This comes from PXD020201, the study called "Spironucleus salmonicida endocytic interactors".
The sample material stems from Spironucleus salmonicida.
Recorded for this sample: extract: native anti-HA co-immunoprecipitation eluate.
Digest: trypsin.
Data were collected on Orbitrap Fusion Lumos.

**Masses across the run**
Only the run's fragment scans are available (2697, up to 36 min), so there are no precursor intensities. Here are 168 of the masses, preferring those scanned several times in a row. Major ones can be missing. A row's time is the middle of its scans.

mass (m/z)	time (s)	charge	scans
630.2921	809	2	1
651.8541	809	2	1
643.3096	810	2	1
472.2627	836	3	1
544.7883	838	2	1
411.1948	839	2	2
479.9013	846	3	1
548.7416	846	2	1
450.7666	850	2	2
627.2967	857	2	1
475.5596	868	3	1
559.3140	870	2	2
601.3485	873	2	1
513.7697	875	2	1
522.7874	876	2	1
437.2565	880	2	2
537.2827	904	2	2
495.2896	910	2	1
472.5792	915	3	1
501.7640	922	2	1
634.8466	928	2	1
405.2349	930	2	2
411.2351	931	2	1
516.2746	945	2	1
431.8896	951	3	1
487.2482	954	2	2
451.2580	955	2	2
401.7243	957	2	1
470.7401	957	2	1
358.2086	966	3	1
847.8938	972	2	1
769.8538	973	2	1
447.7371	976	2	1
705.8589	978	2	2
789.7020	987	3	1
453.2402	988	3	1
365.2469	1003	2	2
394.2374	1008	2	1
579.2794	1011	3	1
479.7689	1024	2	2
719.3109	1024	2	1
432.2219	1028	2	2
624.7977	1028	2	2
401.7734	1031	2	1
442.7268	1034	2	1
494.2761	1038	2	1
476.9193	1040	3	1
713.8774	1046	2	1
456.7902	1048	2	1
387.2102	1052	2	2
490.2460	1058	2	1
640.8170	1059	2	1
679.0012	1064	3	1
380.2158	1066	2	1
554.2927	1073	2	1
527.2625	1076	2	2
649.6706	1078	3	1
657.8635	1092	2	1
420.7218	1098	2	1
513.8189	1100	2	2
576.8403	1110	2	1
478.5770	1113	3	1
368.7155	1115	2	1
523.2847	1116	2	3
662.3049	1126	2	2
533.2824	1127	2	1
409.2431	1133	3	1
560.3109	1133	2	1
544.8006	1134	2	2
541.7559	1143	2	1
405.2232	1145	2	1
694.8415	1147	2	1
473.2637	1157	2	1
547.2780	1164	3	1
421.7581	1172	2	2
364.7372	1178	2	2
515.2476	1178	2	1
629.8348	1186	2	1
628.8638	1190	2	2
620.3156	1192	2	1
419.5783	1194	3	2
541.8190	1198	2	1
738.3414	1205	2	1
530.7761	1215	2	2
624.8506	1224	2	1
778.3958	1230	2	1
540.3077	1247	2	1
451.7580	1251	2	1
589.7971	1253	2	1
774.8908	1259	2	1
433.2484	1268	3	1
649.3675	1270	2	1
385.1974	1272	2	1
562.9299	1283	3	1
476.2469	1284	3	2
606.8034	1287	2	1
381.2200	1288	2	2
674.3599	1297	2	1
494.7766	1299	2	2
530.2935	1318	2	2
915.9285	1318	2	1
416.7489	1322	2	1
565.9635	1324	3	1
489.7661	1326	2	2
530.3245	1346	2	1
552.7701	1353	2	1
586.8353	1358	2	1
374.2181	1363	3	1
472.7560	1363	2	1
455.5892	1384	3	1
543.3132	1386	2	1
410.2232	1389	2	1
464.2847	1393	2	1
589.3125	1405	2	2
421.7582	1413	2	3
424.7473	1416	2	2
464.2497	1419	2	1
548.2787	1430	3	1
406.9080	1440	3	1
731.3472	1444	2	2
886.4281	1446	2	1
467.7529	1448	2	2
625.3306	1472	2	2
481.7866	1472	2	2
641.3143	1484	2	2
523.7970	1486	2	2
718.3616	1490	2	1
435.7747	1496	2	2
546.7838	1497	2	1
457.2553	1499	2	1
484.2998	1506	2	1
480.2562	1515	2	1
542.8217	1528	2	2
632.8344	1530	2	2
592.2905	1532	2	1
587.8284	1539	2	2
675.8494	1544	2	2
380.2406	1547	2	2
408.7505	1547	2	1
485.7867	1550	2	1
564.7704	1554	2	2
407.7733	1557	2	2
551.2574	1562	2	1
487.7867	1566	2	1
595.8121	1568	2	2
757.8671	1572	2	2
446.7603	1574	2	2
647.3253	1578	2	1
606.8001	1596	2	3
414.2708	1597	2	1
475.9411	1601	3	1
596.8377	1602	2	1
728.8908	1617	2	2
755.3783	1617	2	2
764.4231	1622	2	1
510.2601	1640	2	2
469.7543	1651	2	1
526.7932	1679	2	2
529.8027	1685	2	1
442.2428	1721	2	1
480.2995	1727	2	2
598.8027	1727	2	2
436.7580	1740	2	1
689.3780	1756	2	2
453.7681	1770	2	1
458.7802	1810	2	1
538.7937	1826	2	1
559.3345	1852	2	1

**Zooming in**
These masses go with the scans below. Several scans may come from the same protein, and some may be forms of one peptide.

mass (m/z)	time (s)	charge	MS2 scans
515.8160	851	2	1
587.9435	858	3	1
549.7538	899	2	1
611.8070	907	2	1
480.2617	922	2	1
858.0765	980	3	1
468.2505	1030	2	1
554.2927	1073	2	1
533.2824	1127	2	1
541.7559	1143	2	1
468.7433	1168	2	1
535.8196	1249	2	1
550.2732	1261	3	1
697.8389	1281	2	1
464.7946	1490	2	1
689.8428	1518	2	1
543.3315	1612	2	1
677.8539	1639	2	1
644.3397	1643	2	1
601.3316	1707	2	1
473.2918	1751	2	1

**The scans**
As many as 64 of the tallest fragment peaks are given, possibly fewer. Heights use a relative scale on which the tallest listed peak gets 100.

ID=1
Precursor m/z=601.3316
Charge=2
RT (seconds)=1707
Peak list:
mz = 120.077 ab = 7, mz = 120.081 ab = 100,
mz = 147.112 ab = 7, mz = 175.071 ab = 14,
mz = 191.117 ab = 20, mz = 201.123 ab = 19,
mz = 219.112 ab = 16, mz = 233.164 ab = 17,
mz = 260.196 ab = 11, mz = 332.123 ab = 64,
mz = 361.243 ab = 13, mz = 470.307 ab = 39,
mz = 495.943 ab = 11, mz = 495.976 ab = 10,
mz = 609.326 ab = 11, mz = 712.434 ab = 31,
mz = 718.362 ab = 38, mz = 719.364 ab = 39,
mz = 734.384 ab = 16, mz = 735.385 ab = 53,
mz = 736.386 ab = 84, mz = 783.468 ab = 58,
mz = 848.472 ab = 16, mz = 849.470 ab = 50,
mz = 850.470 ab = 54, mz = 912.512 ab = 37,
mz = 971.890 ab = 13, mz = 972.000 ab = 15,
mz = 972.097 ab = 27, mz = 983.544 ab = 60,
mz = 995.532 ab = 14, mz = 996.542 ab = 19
Annotation:
| m/z | ion |
|---|---|
| 120.08 | imm(F) |
| 191.12 | a2+ |
| 219.11 | b2+ |
| 470.31 | y4+ |
| 712.43 | y6+ |
| 783.47 | y7+ |
| 912.51 | y8+ |
| 983.54 | y9+ |
Rank 1: AFAEALEVVPR
Probability correct: 99%
Could also be: none close
From: CCT-theta (SS50377_13452, V6M0I9)

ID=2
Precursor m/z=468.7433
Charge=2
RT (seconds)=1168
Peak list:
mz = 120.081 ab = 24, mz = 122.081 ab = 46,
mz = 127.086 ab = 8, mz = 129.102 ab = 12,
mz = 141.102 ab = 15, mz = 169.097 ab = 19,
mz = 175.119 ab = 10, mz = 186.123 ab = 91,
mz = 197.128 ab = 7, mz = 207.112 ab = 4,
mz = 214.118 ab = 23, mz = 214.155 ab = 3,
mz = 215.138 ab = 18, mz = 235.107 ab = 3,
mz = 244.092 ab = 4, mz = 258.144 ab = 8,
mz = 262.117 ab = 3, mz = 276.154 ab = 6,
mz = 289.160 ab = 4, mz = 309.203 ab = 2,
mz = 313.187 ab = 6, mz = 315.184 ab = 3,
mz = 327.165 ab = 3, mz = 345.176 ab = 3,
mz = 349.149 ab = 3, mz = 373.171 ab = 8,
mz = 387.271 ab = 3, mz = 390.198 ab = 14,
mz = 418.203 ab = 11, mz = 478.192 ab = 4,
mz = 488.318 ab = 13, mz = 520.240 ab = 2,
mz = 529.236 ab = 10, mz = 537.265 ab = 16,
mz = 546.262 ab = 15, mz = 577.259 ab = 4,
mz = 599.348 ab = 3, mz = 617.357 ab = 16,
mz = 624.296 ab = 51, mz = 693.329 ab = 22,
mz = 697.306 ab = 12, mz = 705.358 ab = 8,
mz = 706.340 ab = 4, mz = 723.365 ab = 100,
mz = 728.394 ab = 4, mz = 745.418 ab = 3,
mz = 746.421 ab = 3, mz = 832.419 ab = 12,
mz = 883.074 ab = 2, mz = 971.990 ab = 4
Annotation:
| m/z | ion |
|---|---|
| 120.08 | imm(F) |
| 129.10 | y1-H2O+ |
| 186.12 | a2+ |
| 207.11 | int SF-CO |
| 214.12 | b2+ |
| 235.11 | int SF |
| 244.09 | int NE |
| 258.14 | y2-H2O+ |
| 262.12 | int FN |
| 276.15 | y2+ |
| 313.19 | b3+ |
| 349.15 | int SFN |
| 373.17 | y3-NH3+ |
| 390.20 | y3+ |
| 478.19 | int SFNE |
| 520.24 | y4-NH3+ |
| 537.27 | y4+ |
| 624.30 | y5+ |
| 705.36 | y6-H2O+ |
| 706.34 | y6-NH3+ |
| 723.37 | y6+ |
Rank 1: NVVSFNEK
Probability correct: 99%
Could also be: none close
From: TOG domain-containing protein (SS50377_15017, V6LKV5)
Likely co-fragmented peptide: ASKEQLQETLVR (3+), giving y1+ 175.12, y3+ 387.27, y4+ 488.32, y5+ 617.36, y6+ 745.42

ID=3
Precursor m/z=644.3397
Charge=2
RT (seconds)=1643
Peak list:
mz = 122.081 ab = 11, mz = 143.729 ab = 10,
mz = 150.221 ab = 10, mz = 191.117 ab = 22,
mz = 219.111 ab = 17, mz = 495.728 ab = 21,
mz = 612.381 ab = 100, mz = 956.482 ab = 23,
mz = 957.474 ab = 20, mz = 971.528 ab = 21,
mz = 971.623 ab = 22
Annotation:
| m/z | ion |
|---|---|
| 191.12 | a2+ |
| 219.11 | b2+ |
| 612.38 | y5+ |
| 956.48 | y8+ |
Rank 1: AFLDNDPLVQR
Probability correct: 90%
Could also be: none close
From: Uncharacterized protein (SS50377_27022, A0A9P8LMD0)

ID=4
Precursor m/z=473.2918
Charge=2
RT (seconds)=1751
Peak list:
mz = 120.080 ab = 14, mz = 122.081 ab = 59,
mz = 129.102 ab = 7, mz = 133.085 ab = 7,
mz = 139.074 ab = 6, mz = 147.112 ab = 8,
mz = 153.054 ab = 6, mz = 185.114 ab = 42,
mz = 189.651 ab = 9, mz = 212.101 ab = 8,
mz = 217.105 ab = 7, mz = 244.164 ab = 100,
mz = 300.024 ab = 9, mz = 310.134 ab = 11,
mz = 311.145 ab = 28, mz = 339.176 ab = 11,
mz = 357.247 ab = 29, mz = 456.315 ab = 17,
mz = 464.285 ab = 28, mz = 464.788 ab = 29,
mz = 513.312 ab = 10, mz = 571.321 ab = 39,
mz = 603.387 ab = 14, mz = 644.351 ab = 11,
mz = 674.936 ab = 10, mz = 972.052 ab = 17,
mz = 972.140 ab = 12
Annotation:
| m/z | ion |
|---|---|
| 120.08 | imm(F) |
| 129.10 | y1-H2O+ |
| 147.11 | y1+ |
| 212.10 | b2-H2O+ |
| 244.16 | y2+ |
| 357.25 | y3+ |
| 456.32 | y4+ |
| 464.29 | precursor-H2O++ |
| 464.79 | precursor-H2O++ isotope |
| 571.32 | b5-H2O+ |
| 603.39 | y5+ |
Rank 1: QTLFVLPK
Probability correct: 95%
Could also be: none close
From: RING-type domain-containing protein (SS50377_13053, V6LQP1)

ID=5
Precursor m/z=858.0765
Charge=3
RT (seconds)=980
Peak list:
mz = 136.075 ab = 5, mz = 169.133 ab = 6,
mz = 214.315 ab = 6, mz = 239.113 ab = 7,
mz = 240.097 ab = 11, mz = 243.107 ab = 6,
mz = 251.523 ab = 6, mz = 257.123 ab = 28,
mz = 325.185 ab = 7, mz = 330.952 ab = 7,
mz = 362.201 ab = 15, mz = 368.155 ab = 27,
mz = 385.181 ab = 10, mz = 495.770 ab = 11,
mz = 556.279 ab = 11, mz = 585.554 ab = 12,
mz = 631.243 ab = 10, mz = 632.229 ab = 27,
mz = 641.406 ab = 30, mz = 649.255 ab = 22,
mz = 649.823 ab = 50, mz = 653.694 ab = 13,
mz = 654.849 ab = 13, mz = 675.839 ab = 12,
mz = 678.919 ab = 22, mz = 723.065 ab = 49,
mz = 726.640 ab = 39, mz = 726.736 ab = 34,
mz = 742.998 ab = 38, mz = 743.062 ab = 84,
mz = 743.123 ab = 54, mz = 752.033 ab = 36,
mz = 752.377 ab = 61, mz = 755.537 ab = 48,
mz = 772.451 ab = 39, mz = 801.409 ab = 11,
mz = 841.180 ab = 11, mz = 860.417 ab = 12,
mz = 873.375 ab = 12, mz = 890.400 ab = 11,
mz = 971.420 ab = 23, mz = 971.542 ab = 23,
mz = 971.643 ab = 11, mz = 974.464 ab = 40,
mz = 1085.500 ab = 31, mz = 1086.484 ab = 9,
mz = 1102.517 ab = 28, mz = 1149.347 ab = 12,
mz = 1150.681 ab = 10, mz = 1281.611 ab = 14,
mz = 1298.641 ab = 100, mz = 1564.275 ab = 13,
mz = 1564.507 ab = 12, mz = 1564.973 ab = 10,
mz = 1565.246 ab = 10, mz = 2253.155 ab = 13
Annotation:
| m/z | ion |
|---|---|
| 136.08 | imm(Y) |
| 243.11 | b2+ |
| 325.19 | int QPV |
| 362.20 | y3+ |
| 385.18 | int QQQ |
| 631.24 | b5-H2O+ |
| 632.23 | b5-NH3+ |
| 649.26 | b5+ |
| 649.82 | y11++ |
| 860.42 | y7+ |
| 873.38 | b7-NH3+ |
| 890.40 | b7+ |
| 974.46 | y8+ |
| 1085.50 | y9-NH3+ |
| 1102.52 | y9+ |
| 1281.61 | y11-NH3+ |
| 1298.64 | y11+ |
Rank 1: QNYQDIQQQQPVQNNQQQSQK
Probability correct: 90%
Could also be: none close
From: TOG domain-containing protein (SS50377_15017, V6LKV5)

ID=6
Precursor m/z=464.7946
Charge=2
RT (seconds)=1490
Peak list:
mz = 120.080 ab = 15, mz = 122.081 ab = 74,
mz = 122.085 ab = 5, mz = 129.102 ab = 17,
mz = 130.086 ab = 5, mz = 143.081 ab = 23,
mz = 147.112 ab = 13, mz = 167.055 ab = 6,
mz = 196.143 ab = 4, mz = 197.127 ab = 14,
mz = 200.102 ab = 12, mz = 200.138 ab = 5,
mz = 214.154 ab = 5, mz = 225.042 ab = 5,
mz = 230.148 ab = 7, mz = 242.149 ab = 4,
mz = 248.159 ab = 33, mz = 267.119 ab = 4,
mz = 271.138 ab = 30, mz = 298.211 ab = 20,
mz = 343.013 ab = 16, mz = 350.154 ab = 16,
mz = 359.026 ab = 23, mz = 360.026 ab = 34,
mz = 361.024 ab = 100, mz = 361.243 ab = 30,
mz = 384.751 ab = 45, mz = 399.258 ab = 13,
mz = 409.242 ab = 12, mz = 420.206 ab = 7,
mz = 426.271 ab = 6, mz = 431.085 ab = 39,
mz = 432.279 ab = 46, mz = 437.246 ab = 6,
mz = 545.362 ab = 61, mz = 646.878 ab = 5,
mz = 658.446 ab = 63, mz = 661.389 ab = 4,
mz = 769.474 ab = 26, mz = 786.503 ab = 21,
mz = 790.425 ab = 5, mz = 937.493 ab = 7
Annotation:
| m/z | ion |
|---|---|
| 129.10 | y1-H2O+ |
| 130.09 | y1-NH3+ |
| 143.08 | b2+ |
| 147.11 | y1+ |
| 200.10 | int AQ |
| 214.15 | int QI-CO |
| 230.15 | y2-H2O+ |
| 242.15 | int QI |
| 248.16 | y2+ |
| 271.14 | b3+ |
| 298.21 | int ILA |
| 361.24 | y3+ |
| 384.75 | y7-H2O++ |
| 399.26 | int LALT |
| 426.27 | int AQIL |
| 432.28 | y4+ |
| 545.36 | y5+ |
| 658.45 | y6+ |
| 769.47 | y7-NH3+ |
| 786.50 | y7+ |
Rank 1: AAQILALTK
Probability correct: 99%
Could also be: none close
From: RING-type domain-containing protein (SS50377_13053, V6LQP1)

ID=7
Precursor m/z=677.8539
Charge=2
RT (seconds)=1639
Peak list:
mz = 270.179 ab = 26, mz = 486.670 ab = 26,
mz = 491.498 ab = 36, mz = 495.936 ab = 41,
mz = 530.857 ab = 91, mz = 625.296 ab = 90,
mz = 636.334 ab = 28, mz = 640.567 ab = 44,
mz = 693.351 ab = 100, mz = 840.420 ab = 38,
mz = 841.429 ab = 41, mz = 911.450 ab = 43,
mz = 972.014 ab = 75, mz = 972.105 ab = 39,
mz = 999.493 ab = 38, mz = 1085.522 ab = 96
Annotation:
| m/z | ion |
|---|---|
| 270.18 | b3+ |
| 636.33 | y6+ |
| 693.35 | y7+ |
| 840.42 | y8+ |
| 911.45 | y9+ |
| 1085.52 | y11+ |
Rank 1: GVISSAFGPSGTFK
Probability correct: 90%
Could also be: none close
From: TOG domain-containing protein (SS50377_15017, V6LKV5)

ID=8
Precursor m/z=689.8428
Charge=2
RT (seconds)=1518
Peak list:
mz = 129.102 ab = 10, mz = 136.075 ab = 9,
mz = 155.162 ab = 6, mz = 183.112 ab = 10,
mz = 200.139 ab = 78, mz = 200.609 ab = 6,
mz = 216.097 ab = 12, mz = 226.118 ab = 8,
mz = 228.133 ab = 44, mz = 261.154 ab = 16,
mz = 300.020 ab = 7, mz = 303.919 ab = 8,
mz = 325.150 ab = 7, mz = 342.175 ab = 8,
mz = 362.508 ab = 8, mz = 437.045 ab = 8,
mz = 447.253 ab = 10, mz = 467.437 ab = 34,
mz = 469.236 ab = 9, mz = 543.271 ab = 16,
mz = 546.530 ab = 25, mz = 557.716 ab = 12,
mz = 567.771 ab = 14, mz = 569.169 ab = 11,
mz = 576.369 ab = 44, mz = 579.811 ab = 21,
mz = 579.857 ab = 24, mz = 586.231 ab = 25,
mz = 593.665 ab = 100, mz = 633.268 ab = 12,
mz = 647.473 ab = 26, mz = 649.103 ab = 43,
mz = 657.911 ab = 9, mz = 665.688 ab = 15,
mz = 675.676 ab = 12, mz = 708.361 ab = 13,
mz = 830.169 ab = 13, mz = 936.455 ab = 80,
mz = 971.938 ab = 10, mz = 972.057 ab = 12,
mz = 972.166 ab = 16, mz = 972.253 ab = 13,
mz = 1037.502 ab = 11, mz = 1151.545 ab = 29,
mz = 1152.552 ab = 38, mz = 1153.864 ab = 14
Annotation:
| m/z | ion |
|---|---|
| 129.10 | y1-H2O+ |
| 200.14 | a2+ |
| 228.13 | b2+ |
| 261.15 | y2+ |
| 325.15 | b3-NH3+ |
| 342.18 | b3+ |
| 447.25 | y4+ |
| 708.36 | y6+ |
| 936.46 | y8+ |
| 1037.50 | y9+ |
| 1151.55 | y10+ |
| 1152.55 | y10+ isotope |
Rank 1: NLNTPMNFSVNK
Probability correct: 99%
Could also be: none close
From: TOG domain-containing protein (SS50377_15017, V6LKV5)

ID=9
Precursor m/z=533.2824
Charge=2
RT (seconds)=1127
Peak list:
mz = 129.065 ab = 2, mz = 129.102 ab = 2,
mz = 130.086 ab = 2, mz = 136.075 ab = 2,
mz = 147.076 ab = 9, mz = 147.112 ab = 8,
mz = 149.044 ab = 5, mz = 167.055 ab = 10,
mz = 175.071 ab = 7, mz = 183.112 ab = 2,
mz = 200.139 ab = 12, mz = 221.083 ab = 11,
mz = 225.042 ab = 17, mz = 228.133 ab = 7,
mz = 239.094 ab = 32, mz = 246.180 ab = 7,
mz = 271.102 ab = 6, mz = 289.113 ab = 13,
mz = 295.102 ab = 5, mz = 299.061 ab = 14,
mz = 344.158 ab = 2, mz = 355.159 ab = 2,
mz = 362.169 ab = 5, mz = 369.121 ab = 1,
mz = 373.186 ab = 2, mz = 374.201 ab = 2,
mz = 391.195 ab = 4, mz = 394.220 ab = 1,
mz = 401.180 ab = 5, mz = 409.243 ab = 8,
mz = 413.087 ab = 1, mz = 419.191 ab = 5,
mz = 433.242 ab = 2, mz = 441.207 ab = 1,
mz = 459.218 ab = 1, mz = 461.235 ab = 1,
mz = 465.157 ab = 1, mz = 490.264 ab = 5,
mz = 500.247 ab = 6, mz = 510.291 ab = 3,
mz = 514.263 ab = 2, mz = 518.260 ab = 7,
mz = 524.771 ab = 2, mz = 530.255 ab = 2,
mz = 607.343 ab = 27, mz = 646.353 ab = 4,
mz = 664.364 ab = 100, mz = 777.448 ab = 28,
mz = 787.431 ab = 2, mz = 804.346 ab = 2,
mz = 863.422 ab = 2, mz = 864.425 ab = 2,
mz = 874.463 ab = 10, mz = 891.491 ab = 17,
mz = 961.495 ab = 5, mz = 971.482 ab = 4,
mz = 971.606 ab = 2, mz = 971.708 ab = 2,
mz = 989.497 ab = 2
Annotation:
| m/z | ion |
|---|---|
| 129.10 | y1-H2O+ |
| 130.09 | y1-NH3+ |
| 136.08 | imm(Y) |
| 147.08 | a2+ |
| 147.11 | y1+ |
| 175.07 | b2+ |
| 200.14 | int NL-CO |
| 228.13 | int NL |
| 246.18 | y2+ |
| 271.10 | b3-H2O+ |
| 289.11 | b3+ |
| 344.16 | int PTY-H2O |
| 362.17 | int PTY |
| 409.24 | y3+ |
| 419.19 | int GPTY |
| 441.21 | b5-H2O+ |
| 459.22 | b5+ |
| 461.24 | int PTYV |
| 510.29 | y4+ |
| 524.77 | precursor-NH3++ |
| 607.34 | y5+ |
| 646.35 | y6-H2O+ |
| 664.36 | y6+ |
| 777.45 | y7+ |
| 874.46 | y8-NH3+ |
| 891.49 | y8+ |
| 961.50 | y9-NH3+ |
Rank 1: SSNLGPTYVK
Probability correct: 99%
Could also be: none close
From: TOG domain-containing protein (SS50377_15017, V6LKV5)

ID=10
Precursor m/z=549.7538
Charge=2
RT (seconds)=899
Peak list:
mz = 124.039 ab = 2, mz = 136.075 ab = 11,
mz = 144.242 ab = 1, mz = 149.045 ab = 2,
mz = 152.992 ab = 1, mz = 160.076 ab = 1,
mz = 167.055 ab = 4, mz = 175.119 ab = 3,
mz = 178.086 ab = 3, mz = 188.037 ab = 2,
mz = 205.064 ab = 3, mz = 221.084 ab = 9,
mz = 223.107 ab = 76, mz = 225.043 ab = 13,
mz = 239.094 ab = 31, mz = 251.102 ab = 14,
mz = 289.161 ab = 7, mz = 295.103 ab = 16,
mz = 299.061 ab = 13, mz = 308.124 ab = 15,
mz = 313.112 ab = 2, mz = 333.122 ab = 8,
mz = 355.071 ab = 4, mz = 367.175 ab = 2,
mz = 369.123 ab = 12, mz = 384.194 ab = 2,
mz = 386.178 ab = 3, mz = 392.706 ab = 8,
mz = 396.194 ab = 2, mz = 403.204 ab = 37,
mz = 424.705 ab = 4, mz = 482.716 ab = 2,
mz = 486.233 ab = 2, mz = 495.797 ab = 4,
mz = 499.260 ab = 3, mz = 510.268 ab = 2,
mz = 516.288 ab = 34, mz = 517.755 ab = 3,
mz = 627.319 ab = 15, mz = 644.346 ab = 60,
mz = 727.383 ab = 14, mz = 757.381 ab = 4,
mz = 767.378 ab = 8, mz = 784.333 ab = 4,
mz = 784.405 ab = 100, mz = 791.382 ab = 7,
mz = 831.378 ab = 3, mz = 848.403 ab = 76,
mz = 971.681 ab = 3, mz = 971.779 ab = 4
Annotation:
| m/z | ion |
|---|---|
| 136.08 | imm(Y) |
| 175.12 | y1+ |
| 205.06 | int GM(ox) |
| 223.11 | a2+ |
| 251.10 | b2+ |
| 289.16 | y2+ |
| 308.12 | b3+ |
| 333.12 | int GM(ox)Q |
| 386.18 | y3-NH3+ |
| 392.71 | y7-CH4SO++ |
| 396.19 | y6++ |
| 403.20 | y3+ |
| 424.71 | y7++ |
| 499.26 | y4-NH3+ |
| 516.29 | y4+ |
| 517.76 | precursor-CH4SO++ |
| 627.32 | y5-NH3+ |
| 644.35 | y5+ |
| 727.38 | y6-CH4SO+ |
| 784.41 | y7-CH4SO+ |
| 791.38 | y6+ |
| 831.38 | y7-NH3+ |
| 848.40 | y7+ |
Rank 1: SYGM(ox)QLNNR
Probability correct: 99%
Could also be: none close
From: TOG domain-containing protein (SS50377_15017, V6LKV5)

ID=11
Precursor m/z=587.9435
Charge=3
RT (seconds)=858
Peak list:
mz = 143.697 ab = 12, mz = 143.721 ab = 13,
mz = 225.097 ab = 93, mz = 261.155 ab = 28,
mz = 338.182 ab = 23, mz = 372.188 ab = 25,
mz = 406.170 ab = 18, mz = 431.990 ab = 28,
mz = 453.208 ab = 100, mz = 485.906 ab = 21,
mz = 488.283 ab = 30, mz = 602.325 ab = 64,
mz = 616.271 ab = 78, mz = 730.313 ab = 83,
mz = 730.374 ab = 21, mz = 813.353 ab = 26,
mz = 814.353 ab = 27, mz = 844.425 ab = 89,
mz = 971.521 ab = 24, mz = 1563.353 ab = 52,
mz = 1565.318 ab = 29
Annotation:
| m/z | ion |
|---|---|
| 225.10 | b2+ |
| 261.16 | y2+ |
| 338.18 | b3+ |
| 372.19 | y3-NH3+ |
| 453.21 | b4+ |
| 488.28 | y4+ |
| 602.33 | y5+ |
| 616.27 | b5+ |
| 730.31 | b6+ |
| 813.35 | b7-H2O+ |
| 814.35 | b7-H2O+ isotope |
| 844.43 | y7+ |
Rank 1: SHIDYNTSNQNVQNK
Probability correct: 99%
Could also be: none close
From: TOG domain-containing protein (SS50377_15017, V6LKV5)

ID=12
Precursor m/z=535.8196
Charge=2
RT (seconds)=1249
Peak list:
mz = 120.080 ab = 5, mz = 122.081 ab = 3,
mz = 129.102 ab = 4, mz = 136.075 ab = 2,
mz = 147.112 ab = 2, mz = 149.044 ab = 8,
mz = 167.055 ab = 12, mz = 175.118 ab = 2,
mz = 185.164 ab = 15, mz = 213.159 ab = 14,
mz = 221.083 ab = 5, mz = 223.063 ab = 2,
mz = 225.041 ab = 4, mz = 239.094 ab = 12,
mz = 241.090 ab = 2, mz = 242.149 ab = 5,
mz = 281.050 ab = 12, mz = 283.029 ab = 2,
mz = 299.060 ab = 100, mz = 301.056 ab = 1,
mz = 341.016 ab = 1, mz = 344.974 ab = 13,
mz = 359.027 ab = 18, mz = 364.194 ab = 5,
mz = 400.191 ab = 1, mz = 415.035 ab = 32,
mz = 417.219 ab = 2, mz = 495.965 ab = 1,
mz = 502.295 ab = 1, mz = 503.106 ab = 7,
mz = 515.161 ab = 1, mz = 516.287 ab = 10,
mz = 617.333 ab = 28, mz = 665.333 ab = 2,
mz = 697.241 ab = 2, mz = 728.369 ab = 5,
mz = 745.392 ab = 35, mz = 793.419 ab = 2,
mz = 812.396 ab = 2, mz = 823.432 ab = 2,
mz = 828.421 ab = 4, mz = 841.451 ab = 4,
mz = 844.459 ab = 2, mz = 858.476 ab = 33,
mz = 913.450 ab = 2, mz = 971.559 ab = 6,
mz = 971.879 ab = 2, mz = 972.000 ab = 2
Annotation:
| m/z | ion |
|---|---|
| 175.12 | y1+ |
| 185.16 | a2+ |
| 213.16 | b2+ |
| 364.19 | y6-H2O++ |
| 400.19 | y3-NH3+ |
| 417.22 | y3+ |
| 516.29 | y4+ |
| 617.33 | y5+ |
| 728.37 | y6-NH3+ |
| 745.39 | y6+ |
| 841.45 | y7-NH3+ |
| 858.48 | y7+ |
| 971.56 | y8+ |
Rank 1: VLLQTVQNR
Probability correct: 99%
Could also be: none close
From: TOG domain-containing protein (SS50377_15017, V6LKV5)

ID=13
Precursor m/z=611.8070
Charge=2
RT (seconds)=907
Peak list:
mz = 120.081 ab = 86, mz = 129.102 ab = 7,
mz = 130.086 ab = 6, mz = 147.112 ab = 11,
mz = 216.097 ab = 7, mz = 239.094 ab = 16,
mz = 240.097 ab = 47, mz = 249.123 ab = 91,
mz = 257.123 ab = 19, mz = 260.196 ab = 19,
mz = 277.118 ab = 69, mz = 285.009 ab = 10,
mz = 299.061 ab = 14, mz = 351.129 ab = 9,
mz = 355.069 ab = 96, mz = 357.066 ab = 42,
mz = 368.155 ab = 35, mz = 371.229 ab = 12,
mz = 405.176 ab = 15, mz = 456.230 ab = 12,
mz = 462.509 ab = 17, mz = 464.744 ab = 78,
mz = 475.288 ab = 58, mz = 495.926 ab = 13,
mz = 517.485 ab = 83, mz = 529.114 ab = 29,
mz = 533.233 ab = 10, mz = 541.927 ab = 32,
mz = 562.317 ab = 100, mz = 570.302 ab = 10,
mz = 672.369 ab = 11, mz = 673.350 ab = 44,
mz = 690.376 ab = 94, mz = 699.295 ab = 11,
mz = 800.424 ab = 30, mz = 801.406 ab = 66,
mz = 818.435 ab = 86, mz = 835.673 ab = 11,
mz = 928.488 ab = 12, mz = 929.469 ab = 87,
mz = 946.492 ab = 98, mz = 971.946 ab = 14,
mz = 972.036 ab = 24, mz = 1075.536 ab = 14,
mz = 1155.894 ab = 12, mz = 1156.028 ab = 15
Annotation:
| m/z | ion |
|---|---|
| 120.08 | imm(F) |
| 129.10 | y1-H2O+ |
| 130.09 | y1-NH3+ |
| 147.11 | y1+ |
| 216.10 | int QS |
| 249.12 | a2+ |
| 257.12 | int QQ |
| 260.20 | y2+ |
| 277.12 | b2+ |
| 371.23 | y3-NH3+ |
| 405.18 | b3+ |
| 464.74 | y8-H2O++ |
| 475.29 | y4+ |
| 533.23 | b4+ |
| 562.32 | y5+ |
| 672.37 | y6-H2O+ |
| 673.35 | y6-NH3+ |
| 690.38 | y6+ |
| 800.42 | y7-H2O+ |
| 801.41 | y7-NH3+ |
| 818.44 | y7+ |
| 928.49 | y8-H2O+ |
| 929.47 | y8-NH3+ |
| 946.49 | y8+ |
| 1075.54 | y9+ |
Rank 1: FEQQQSSQLK
Probability correct: 99%
Could also be: none close
From: TOG domain-containing protein (SS50377_15017, V6LKV5)

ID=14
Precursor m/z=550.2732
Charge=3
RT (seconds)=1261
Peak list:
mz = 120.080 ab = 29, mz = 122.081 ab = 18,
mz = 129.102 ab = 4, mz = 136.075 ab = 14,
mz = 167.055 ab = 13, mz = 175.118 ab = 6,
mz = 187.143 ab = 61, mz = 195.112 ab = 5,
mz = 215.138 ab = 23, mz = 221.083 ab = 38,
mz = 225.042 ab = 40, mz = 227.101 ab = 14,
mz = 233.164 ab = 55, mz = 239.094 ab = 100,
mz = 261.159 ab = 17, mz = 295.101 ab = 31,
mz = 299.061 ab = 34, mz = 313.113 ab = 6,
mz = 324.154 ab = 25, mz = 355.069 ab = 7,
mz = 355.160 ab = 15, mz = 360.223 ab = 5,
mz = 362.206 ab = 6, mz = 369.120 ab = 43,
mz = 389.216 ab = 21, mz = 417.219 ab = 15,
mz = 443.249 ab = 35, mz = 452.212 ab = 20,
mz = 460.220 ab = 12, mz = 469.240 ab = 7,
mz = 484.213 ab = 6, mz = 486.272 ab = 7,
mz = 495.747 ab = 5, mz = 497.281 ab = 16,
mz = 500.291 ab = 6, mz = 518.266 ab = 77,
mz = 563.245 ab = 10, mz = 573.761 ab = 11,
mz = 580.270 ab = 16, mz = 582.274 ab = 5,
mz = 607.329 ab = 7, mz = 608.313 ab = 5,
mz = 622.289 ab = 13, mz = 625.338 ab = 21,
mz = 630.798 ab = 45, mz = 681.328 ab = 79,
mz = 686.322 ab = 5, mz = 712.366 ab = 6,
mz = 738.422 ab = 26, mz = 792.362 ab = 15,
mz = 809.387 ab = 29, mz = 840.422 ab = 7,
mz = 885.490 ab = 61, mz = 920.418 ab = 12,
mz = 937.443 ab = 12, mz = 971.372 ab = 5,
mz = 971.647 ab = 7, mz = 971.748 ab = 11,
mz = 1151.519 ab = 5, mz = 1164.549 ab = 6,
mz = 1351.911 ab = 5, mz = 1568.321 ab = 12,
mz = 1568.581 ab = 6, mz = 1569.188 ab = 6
Annotation:
| m/z | ion |
|---|---|
| 120.08 | imm(F) |
| 136.08 | imm(Y) |
| 175.12 | y1+ |
| 233.16 | a2+ |
| 261.16 | b2+ |
| 324.15 | int PPE |
| 355.16 | int PEQ |
| 389.22 | b3+ |
| 417.22 | y3+ |
| 452.21 | int QPPE |
| 460.22 | y7-H2O++ |
| 469.24 | b4-NH3+ |
| 486.27 | b4+ |
| 518.27 | y4+ |
| 573.76 | y9-NH3++ |
| 580.27 | int PPEQQ |
| 582.27 | y9++ |
| 622.29 | y10-NH3++ |
| 630.80 | y10++ |
| 681.33 | y5+ |
| 686.32 | y11-NH3++ |
| 712.37 | b6+ |
| 792.36 | y6-NH3+ |
| 809.39 | y6+ |
| 840.42 | b7+ |
| 920.42 | y7-NH3+ |
| 937.44 | y7+ |
Rank 1: FIQPPEQQYTNQR
Probability correct: 99%
Could also be: none close
From: TOG domain-containing protein (SS50377_15017, V6LKV5)
Likely co-fragmented peptide: TLFIQHGGVK (2+), giving b2+ 215.14, y4+ 360.22, b3+ 362.21, y5+ 497.28, y6+ 625.34, y7+ 738.42, y8+ 885.49

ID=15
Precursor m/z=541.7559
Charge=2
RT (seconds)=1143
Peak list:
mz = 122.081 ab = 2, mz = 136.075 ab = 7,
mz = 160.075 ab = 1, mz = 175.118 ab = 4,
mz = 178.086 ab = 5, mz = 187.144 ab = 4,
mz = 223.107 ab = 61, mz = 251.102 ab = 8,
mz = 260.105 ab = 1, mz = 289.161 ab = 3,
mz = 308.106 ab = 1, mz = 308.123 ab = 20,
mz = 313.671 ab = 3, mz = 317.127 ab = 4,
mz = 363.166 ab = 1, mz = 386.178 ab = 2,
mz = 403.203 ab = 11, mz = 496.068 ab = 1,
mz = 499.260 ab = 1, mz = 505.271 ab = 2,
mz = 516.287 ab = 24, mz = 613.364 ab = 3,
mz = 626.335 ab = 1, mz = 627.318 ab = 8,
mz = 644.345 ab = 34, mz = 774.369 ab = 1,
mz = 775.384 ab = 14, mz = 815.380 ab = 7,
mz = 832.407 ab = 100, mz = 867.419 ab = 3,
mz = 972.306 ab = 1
Compared with scan 10, the neutral mass is about 16.00 Da lighter. The peaks in common include that scan's b2+, b3+, y1+, y2+, y3+, y4+ and y5+. Moved by the same mass: that scan's y6+ to 775.38, y7+ to 832.41.
Annotation:
| m/z | ion |
|---|---|
| 136.08 | imm(Y) |
| 175.12 | y1+ |
| 223.11 | a2+ |
| 251.10 | b2+ |
| 260.11 | int MQ |
| 289.16 | y2+ |
| 308.12 | b3+ |
| 317.13 | int GMQ |
| 386.18 | y3-NH3+ |
| 403.20 | y3+ |
| 499.26 | y4-NH3+ |
| 516.29 | y4+ |
| 627.32 | y5-NH3+ |
| 644.35 | y5+ |
| 775.38 | y6+ |
| 815.38 | y7-NH3+ |
| 832.41 | y7+ |
Rank 1: SYGMQLNNR
Probability correct: 99%
Could also be: none close
From: TOG domain-containing protein (SS50377_15017, V6LKV5)

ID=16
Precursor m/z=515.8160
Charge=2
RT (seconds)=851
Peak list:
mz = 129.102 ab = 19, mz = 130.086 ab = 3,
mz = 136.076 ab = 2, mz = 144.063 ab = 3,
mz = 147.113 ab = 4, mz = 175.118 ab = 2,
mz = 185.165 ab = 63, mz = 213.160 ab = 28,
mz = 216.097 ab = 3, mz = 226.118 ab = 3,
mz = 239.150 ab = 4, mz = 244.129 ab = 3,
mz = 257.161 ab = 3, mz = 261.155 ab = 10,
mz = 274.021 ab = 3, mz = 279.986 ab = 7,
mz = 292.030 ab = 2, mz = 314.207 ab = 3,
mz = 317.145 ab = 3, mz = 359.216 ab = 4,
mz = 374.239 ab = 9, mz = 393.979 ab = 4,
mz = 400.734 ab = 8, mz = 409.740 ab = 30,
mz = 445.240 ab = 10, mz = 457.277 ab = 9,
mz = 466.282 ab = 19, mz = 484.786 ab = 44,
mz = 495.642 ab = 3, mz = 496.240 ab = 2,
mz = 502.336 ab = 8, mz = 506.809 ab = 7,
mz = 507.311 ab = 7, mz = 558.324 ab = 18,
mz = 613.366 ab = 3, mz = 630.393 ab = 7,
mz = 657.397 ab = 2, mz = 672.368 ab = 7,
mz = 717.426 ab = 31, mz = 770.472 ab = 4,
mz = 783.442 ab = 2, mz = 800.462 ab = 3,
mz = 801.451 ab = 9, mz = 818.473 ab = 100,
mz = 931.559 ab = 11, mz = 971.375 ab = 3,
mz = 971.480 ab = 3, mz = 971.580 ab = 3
Annotation:
| m/z | ion |
|---|---|
| 129.10 | y1-H2O+ |
| 130.09 | y1-NH3+ |
| 147.11 | y1+ |
| 185.17 | a2+ |
| 213.16 | b2+ |
| 216.10 | int SQ |
| 244.13 | y2-NH3+ |
| 257.16 | int QK |
| 261.16 | y2+ |
| 314.21 | b3+ |
| 317.15 | int TSQ |
| 359.22 | y6++ |
| 374.24 | y3+ |
| 400.73 | y7-H2O++ |
| 409.74 | y7++ |
| 445.24 | int TSQK |
| 457.28 | y8-H2O++ |
| 466.28 | y8++ |
| 502.34 | y4+ |
| 506.81 | precursor-H2O++ |
| 507.31 | precursor-H2O++ isotope |
| 613.37 | y5-NH3+ |
| 630.39 | y5+ |
| 657.40 | b6+ |
| 717.43 | y6+ |
| 770.47 | b7+ |
| 800.46 | y7-H2O+ |
| 801.45 | y7-NH3+ |
| 818.47 | y7+ |
| 931.56 | y8+ |
Rank 1: VLTSQKINK
Probability correct: 99%
Could also be: none close
From: TOG domain-containing protein (SS50377_15017, V6LKV5)

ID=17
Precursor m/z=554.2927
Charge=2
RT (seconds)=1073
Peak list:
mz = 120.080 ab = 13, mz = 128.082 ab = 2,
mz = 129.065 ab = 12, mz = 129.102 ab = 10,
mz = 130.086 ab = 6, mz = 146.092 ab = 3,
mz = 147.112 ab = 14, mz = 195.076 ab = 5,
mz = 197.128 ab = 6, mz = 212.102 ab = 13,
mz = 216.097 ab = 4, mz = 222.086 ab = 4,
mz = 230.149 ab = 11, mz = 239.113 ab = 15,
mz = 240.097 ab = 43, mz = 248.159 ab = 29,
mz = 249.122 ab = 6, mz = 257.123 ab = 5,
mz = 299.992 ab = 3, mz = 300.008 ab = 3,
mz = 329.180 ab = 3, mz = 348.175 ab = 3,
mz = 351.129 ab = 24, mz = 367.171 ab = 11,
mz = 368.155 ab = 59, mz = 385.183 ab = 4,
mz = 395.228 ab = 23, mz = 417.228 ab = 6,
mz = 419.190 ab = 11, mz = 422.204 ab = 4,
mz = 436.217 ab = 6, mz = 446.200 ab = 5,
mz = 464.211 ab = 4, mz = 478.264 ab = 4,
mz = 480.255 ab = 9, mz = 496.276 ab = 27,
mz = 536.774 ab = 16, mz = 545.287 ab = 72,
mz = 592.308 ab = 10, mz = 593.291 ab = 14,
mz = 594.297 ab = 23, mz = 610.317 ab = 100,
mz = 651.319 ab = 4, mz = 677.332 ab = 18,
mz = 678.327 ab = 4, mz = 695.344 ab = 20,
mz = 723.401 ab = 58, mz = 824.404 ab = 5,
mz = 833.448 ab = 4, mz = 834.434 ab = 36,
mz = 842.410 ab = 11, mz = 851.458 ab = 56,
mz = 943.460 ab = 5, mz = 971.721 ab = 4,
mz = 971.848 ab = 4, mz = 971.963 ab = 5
Annotation:
| m/z | ion |
|---|---|
| 120.08 | imm(F) |
| 129.10 | y1-H2O+ |
| 130.09 | y1-NH3+ |
| 147.11 | y1+ |
| 216.10 | int NT |
| 230.15 | y2-H2O+ |
| 239.11 | b2-H2O+ |
| 240.10 | b2-NH3+ |
| 248.16 | y2+ |
| 249.12 | int TF |
| 257.12 | b2+ |
| 329.18 | int INT |
| 367.17 | b3-H2O+ |
| 368.16 | b3-NH3+ |
| 385.18 | b3+ |
| 395.23 | y3+ |
| 417.23 | y7-H2O++ |
| 464.21 | int NTFT |
| 478.26 | y4-H2O+ |
| 480.26 | b4-H2O+ |
| 496.28 | y4+ |
| 545.29 | precursor-H2O++ |
| 592.31 | y5-H2O+ |
| 593.29 | y5-NH3+ |
| 594.30 | b5-H2O+ |
| 610.32 | y5+ |
| 695.34 | b6-H2O+ |
| 723.40 | y6+ |
| 833.45 | y7-H2O+ |
| 834.43 | y7-NH3+ |
| 842.41 | b7-H2O+ |
| 851.46 | y7+ |
| 943.46 | b8-H2O+ |
Rank 1: QQQINTFTK
Probability correct: 99%
Could also be: none close
From: TOG domain-containing protein (SS50377_15017, V6LKV5)

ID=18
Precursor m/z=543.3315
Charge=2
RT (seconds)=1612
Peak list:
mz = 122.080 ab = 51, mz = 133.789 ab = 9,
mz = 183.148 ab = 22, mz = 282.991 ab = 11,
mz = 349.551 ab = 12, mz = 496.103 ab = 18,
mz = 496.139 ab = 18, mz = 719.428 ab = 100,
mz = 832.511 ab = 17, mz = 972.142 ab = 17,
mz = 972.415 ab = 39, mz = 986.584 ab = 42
Annotation:
| m/z | ion |
|---|---|
| 719.43 | y7+ |
| 832.51 | y8+ |
| 986.58 | y10+ |
Rank 1: VGPISTITGIK
Probability correct: 90%
Could also be: none close
From: TOG domain-containing protein (SS50377_15017, V6LKV5)

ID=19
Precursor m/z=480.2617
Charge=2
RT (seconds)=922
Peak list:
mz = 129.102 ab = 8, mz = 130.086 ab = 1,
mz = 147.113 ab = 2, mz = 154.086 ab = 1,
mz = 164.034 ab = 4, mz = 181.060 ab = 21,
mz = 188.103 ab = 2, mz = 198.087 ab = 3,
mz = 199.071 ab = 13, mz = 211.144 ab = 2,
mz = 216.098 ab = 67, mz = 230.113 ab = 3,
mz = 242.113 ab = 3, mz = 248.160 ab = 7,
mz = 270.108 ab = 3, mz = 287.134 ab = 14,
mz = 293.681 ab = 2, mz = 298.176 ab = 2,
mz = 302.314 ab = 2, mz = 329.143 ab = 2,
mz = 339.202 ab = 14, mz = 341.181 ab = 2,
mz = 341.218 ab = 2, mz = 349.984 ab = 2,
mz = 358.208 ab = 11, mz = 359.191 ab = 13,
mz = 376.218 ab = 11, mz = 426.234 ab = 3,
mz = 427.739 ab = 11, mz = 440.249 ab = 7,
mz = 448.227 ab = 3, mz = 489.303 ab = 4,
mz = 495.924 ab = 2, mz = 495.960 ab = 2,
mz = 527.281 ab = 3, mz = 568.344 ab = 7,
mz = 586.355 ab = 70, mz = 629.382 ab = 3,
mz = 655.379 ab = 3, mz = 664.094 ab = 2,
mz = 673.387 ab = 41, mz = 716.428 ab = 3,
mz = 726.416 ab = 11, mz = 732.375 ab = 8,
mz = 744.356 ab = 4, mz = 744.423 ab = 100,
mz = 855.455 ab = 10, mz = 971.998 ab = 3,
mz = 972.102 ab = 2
Annotation:
| m/z | ion |
|---|---|
| 129.10 | y1-H2O+ |
| 130.09 | y1-NH3+ |
| 147.11 | y1+ |
| 188.10 | a2+ |
| 198.09 | b2-H2O+ |
| 199.07 | b2-NH3+ |
| 211.14 | int PL |
| 216.10 | b2+ |
| 230.11 | int QT |
| 248.16 | y2+ |
| 270.11 | b3-NH3+ |
| 287.13 | b3+ |
| 293.68 | y5++ |
| 298.18 | int SPL |
| 339.20 | int PLQ |
| 358.21 | y3-H2O+ |
| 359.19 | y3-NH3+ |
| 376.22 | y3+ |
| 426.23 | int SPLQ |
| 427.74 | y8-H2O++ |
| 440.25 | int PLQT |
| 489.30 | y4+ |
| 568.34 | y5-H2O+ |
| 586.36 | y5+ |
| 655.38 | y6-H2O+ |
| 673.39 | y6+ |
| 726.42 | y7-H2O+ |
| 744.42 | y7+ |
| 855.46 | y8-NH3+ |
Rank 1: SQASPLQTK
Probability correct: 99%
Could also be: none close
From: TOG domain-containing protein (SS50377_15017, V6LKV5)

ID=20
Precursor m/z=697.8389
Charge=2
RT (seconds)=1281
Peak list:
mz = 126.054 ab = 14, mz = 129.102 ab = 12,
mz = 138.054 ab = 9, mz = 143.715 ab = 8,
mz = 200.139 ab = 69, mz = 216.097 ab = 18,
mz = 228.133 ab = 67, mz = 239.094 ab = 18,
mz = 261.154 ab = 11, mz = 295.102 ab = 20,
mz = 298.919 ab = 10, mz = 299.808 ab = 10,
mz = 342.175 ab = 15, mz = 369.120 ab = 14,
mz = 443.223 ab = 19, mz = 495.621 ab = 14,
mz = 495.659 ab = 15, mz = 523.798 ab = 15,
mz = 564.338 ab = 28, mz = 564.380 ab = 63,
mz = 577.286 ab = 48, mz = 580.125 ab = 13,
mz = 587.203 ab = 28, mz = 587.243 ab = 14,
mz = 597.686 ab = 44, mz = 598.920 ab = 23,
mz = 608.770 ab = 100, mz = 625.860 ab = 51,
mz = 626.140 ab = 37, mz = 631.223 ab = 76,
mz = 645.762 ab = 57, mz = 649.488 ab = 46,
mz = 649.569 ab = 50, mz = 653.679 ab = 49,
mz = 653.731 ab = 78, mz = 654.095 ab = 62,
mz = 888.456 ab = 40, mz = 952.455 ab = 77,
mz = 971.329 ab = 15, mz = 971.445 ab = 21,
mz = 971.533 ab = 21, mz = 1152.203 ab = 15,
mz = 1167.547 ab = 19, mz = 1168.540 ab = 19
Compared with scan 8, the neutral mass is about 15.99 Da heavier. Recurring here: that scan's b2+, b3+ and y2+. Moved by the same mass: that scan's y8+ to 952.46, y10+ to 1167.55.
Annotation:
| m/z | ion |
|---|---|
| 129.10 | y1-H2O+ |
| 200.14 | a2+ |
| 228.13 | b2+ |
| 261.15 | y2+ |
| 342.18 | b3+ |
| 443.22 | b4+ |
| 888.46 | y8-CH4SO+ |
| 952.46 | y8+ |
| 1167.55 | y10+ |
| 1168.54 | y10+ isotope |
Rank 1: NLNTPM(ox)NFSVNK
Probability correct: 90%
Could also be: none close
From: TOG domain-containing protein (SS50377_15017, V6LKV5)

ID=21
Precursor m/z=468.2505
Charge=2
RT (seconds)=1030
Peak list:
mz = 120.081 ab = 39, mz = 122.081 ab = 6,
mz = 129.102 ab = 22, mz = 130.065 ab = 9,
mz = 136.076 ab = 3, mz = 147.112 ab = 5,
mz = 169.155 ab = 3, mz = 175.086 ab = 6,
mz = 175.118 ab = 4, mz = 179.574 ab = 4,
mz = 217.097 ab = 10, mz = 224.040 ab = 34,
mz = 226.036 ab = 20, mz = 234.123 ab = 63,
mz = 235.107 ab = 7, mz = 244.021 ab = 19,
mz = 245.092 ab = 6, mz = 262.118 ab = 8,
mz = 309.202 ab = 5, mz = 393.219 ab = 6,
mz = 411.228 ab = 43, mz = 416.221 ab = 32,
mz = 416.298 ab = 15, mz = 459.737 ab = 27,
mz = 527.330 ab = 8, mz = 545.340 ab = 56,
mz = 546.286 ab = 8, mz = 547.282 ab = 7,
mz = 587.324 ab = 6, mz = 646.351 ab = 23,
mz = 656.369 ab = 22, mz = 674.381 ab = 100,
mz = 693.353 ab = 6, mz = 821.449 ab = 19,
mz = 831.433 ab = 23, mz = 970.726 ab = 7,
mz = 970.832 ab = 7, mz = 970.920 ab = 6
Annotation:
| m/z | ion |
|---|---|
| 120.08 | imm(F) |
| 129.10 | y1-H2O+ |
| 147.11 | y1+ |
| 234.12 | a2+ |
| 245.09 | b2-NH3+ |
| 262.12 | b2+ |
| 411.23 | y6++ |
| 416.30 | y3+ |
| 459.74 | precursor-NH3++ |
| 527.33 | y4-H2O+ |
| 545.34 | y4+ |
| 656.37 | y5-H2O+ |
| 674.38 | y5+ |
| 821.45 | y6+ |
Rank 1: NFEERLK
Probability correct: 90%
Could also be: none close
From: TOG domain-containing protein (SS50377_15017, V6LKV5)

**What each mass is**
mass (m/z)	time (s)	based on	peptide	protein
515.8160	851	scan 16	VLTSQKINK	TOG domain-containing protein (V6LKV5)
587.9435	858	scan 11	SHIDYNTSNQNVQNK	TOG domain-containing protein (V6LKV5)
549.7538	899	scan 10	SYGM(ox)QLNNR	TOG domain-containing protein (V6LKV5)
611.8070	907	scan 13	FEQQQSSQLK	TOG domain-containing protein (V6LKV5)
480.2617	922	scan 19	SQASPLQTK	TOG domain-containing protein (V6LKV5)
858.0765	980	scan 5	QNYQDIQQQQPVQNNQQQSQK	TOG domain-containing protein (V6LKV5)
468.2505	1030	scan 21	NFEERLK	TOG domain-containing protein (V6LKV5)
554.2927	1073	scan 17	QQQINTFTK	TOG domain-containing protein (V6LKV5)
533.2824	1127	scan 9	SSNLGPTYVK	TOG domain-containing protein (V6LKV5)
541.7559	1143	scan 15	SYGMQLNNR	TOG domain-containing protein (V6LKV5)
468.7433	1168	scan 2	NVVSFNEK	TOG domain-containing protein (V6LKV5)
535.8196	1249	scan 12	VLLQTVQNR	TOG domain-containing protein (V6LKV5)
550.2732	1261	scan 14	FIQPPEQQYTNQR	TOG domain-containing protein (V6LKV5)
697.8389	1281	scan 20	NLNTPM(ox)NFSVNK	TOG domain-containing protein (V6LKV5)
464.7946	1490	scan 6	AAQILALTK	RING-type domain-containing protein (V6LQP1)
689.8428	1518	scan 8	NLNTPMNFSVNK	TOG domain-containing protein (V6LKV5)
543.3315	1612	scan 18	VGPISTITGIK	TOG domain-containing protein (V6LKV5)
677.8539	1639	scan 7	GVISSAFGPSGTFK	TOG domain-containing protein (V6LKV5)
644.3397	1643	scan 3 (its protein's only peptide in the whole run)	AFLDNDPLVQR	Uncharacterized protein (A0A9P8LMD0) (rests on one peptide)
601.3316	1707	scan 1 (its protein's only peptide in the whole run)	AFAEALEVVPR	CCT-theta (V6M0I9) (rests on one peptide)
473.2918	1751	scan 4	QTLFVLPK	RING-type domain-containing protein (V6LQP1)

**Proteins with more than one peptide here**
- Scans 2, 5, 7, 8, 9, 10, 11, 12, 13, 14, 15, 16, 17, 18, 19, 20 and 21: 15 peptides of TOG domain-containing protein (SS50377_15017, V6LKV5). These scans cover residues 153-162, 257-263, 328-347, 448-456, 606-614, 673-686, 723-731, 767-776, 932-961, 1011-1023 and 1067-1101 of its 1440 residues.
- Scans 4 and 6: 2 peptides of RING-type domain-containing protein (SS50377_13053, V6LQP1). These scans cover residues 346-353 and 424-432 of its 947 residues.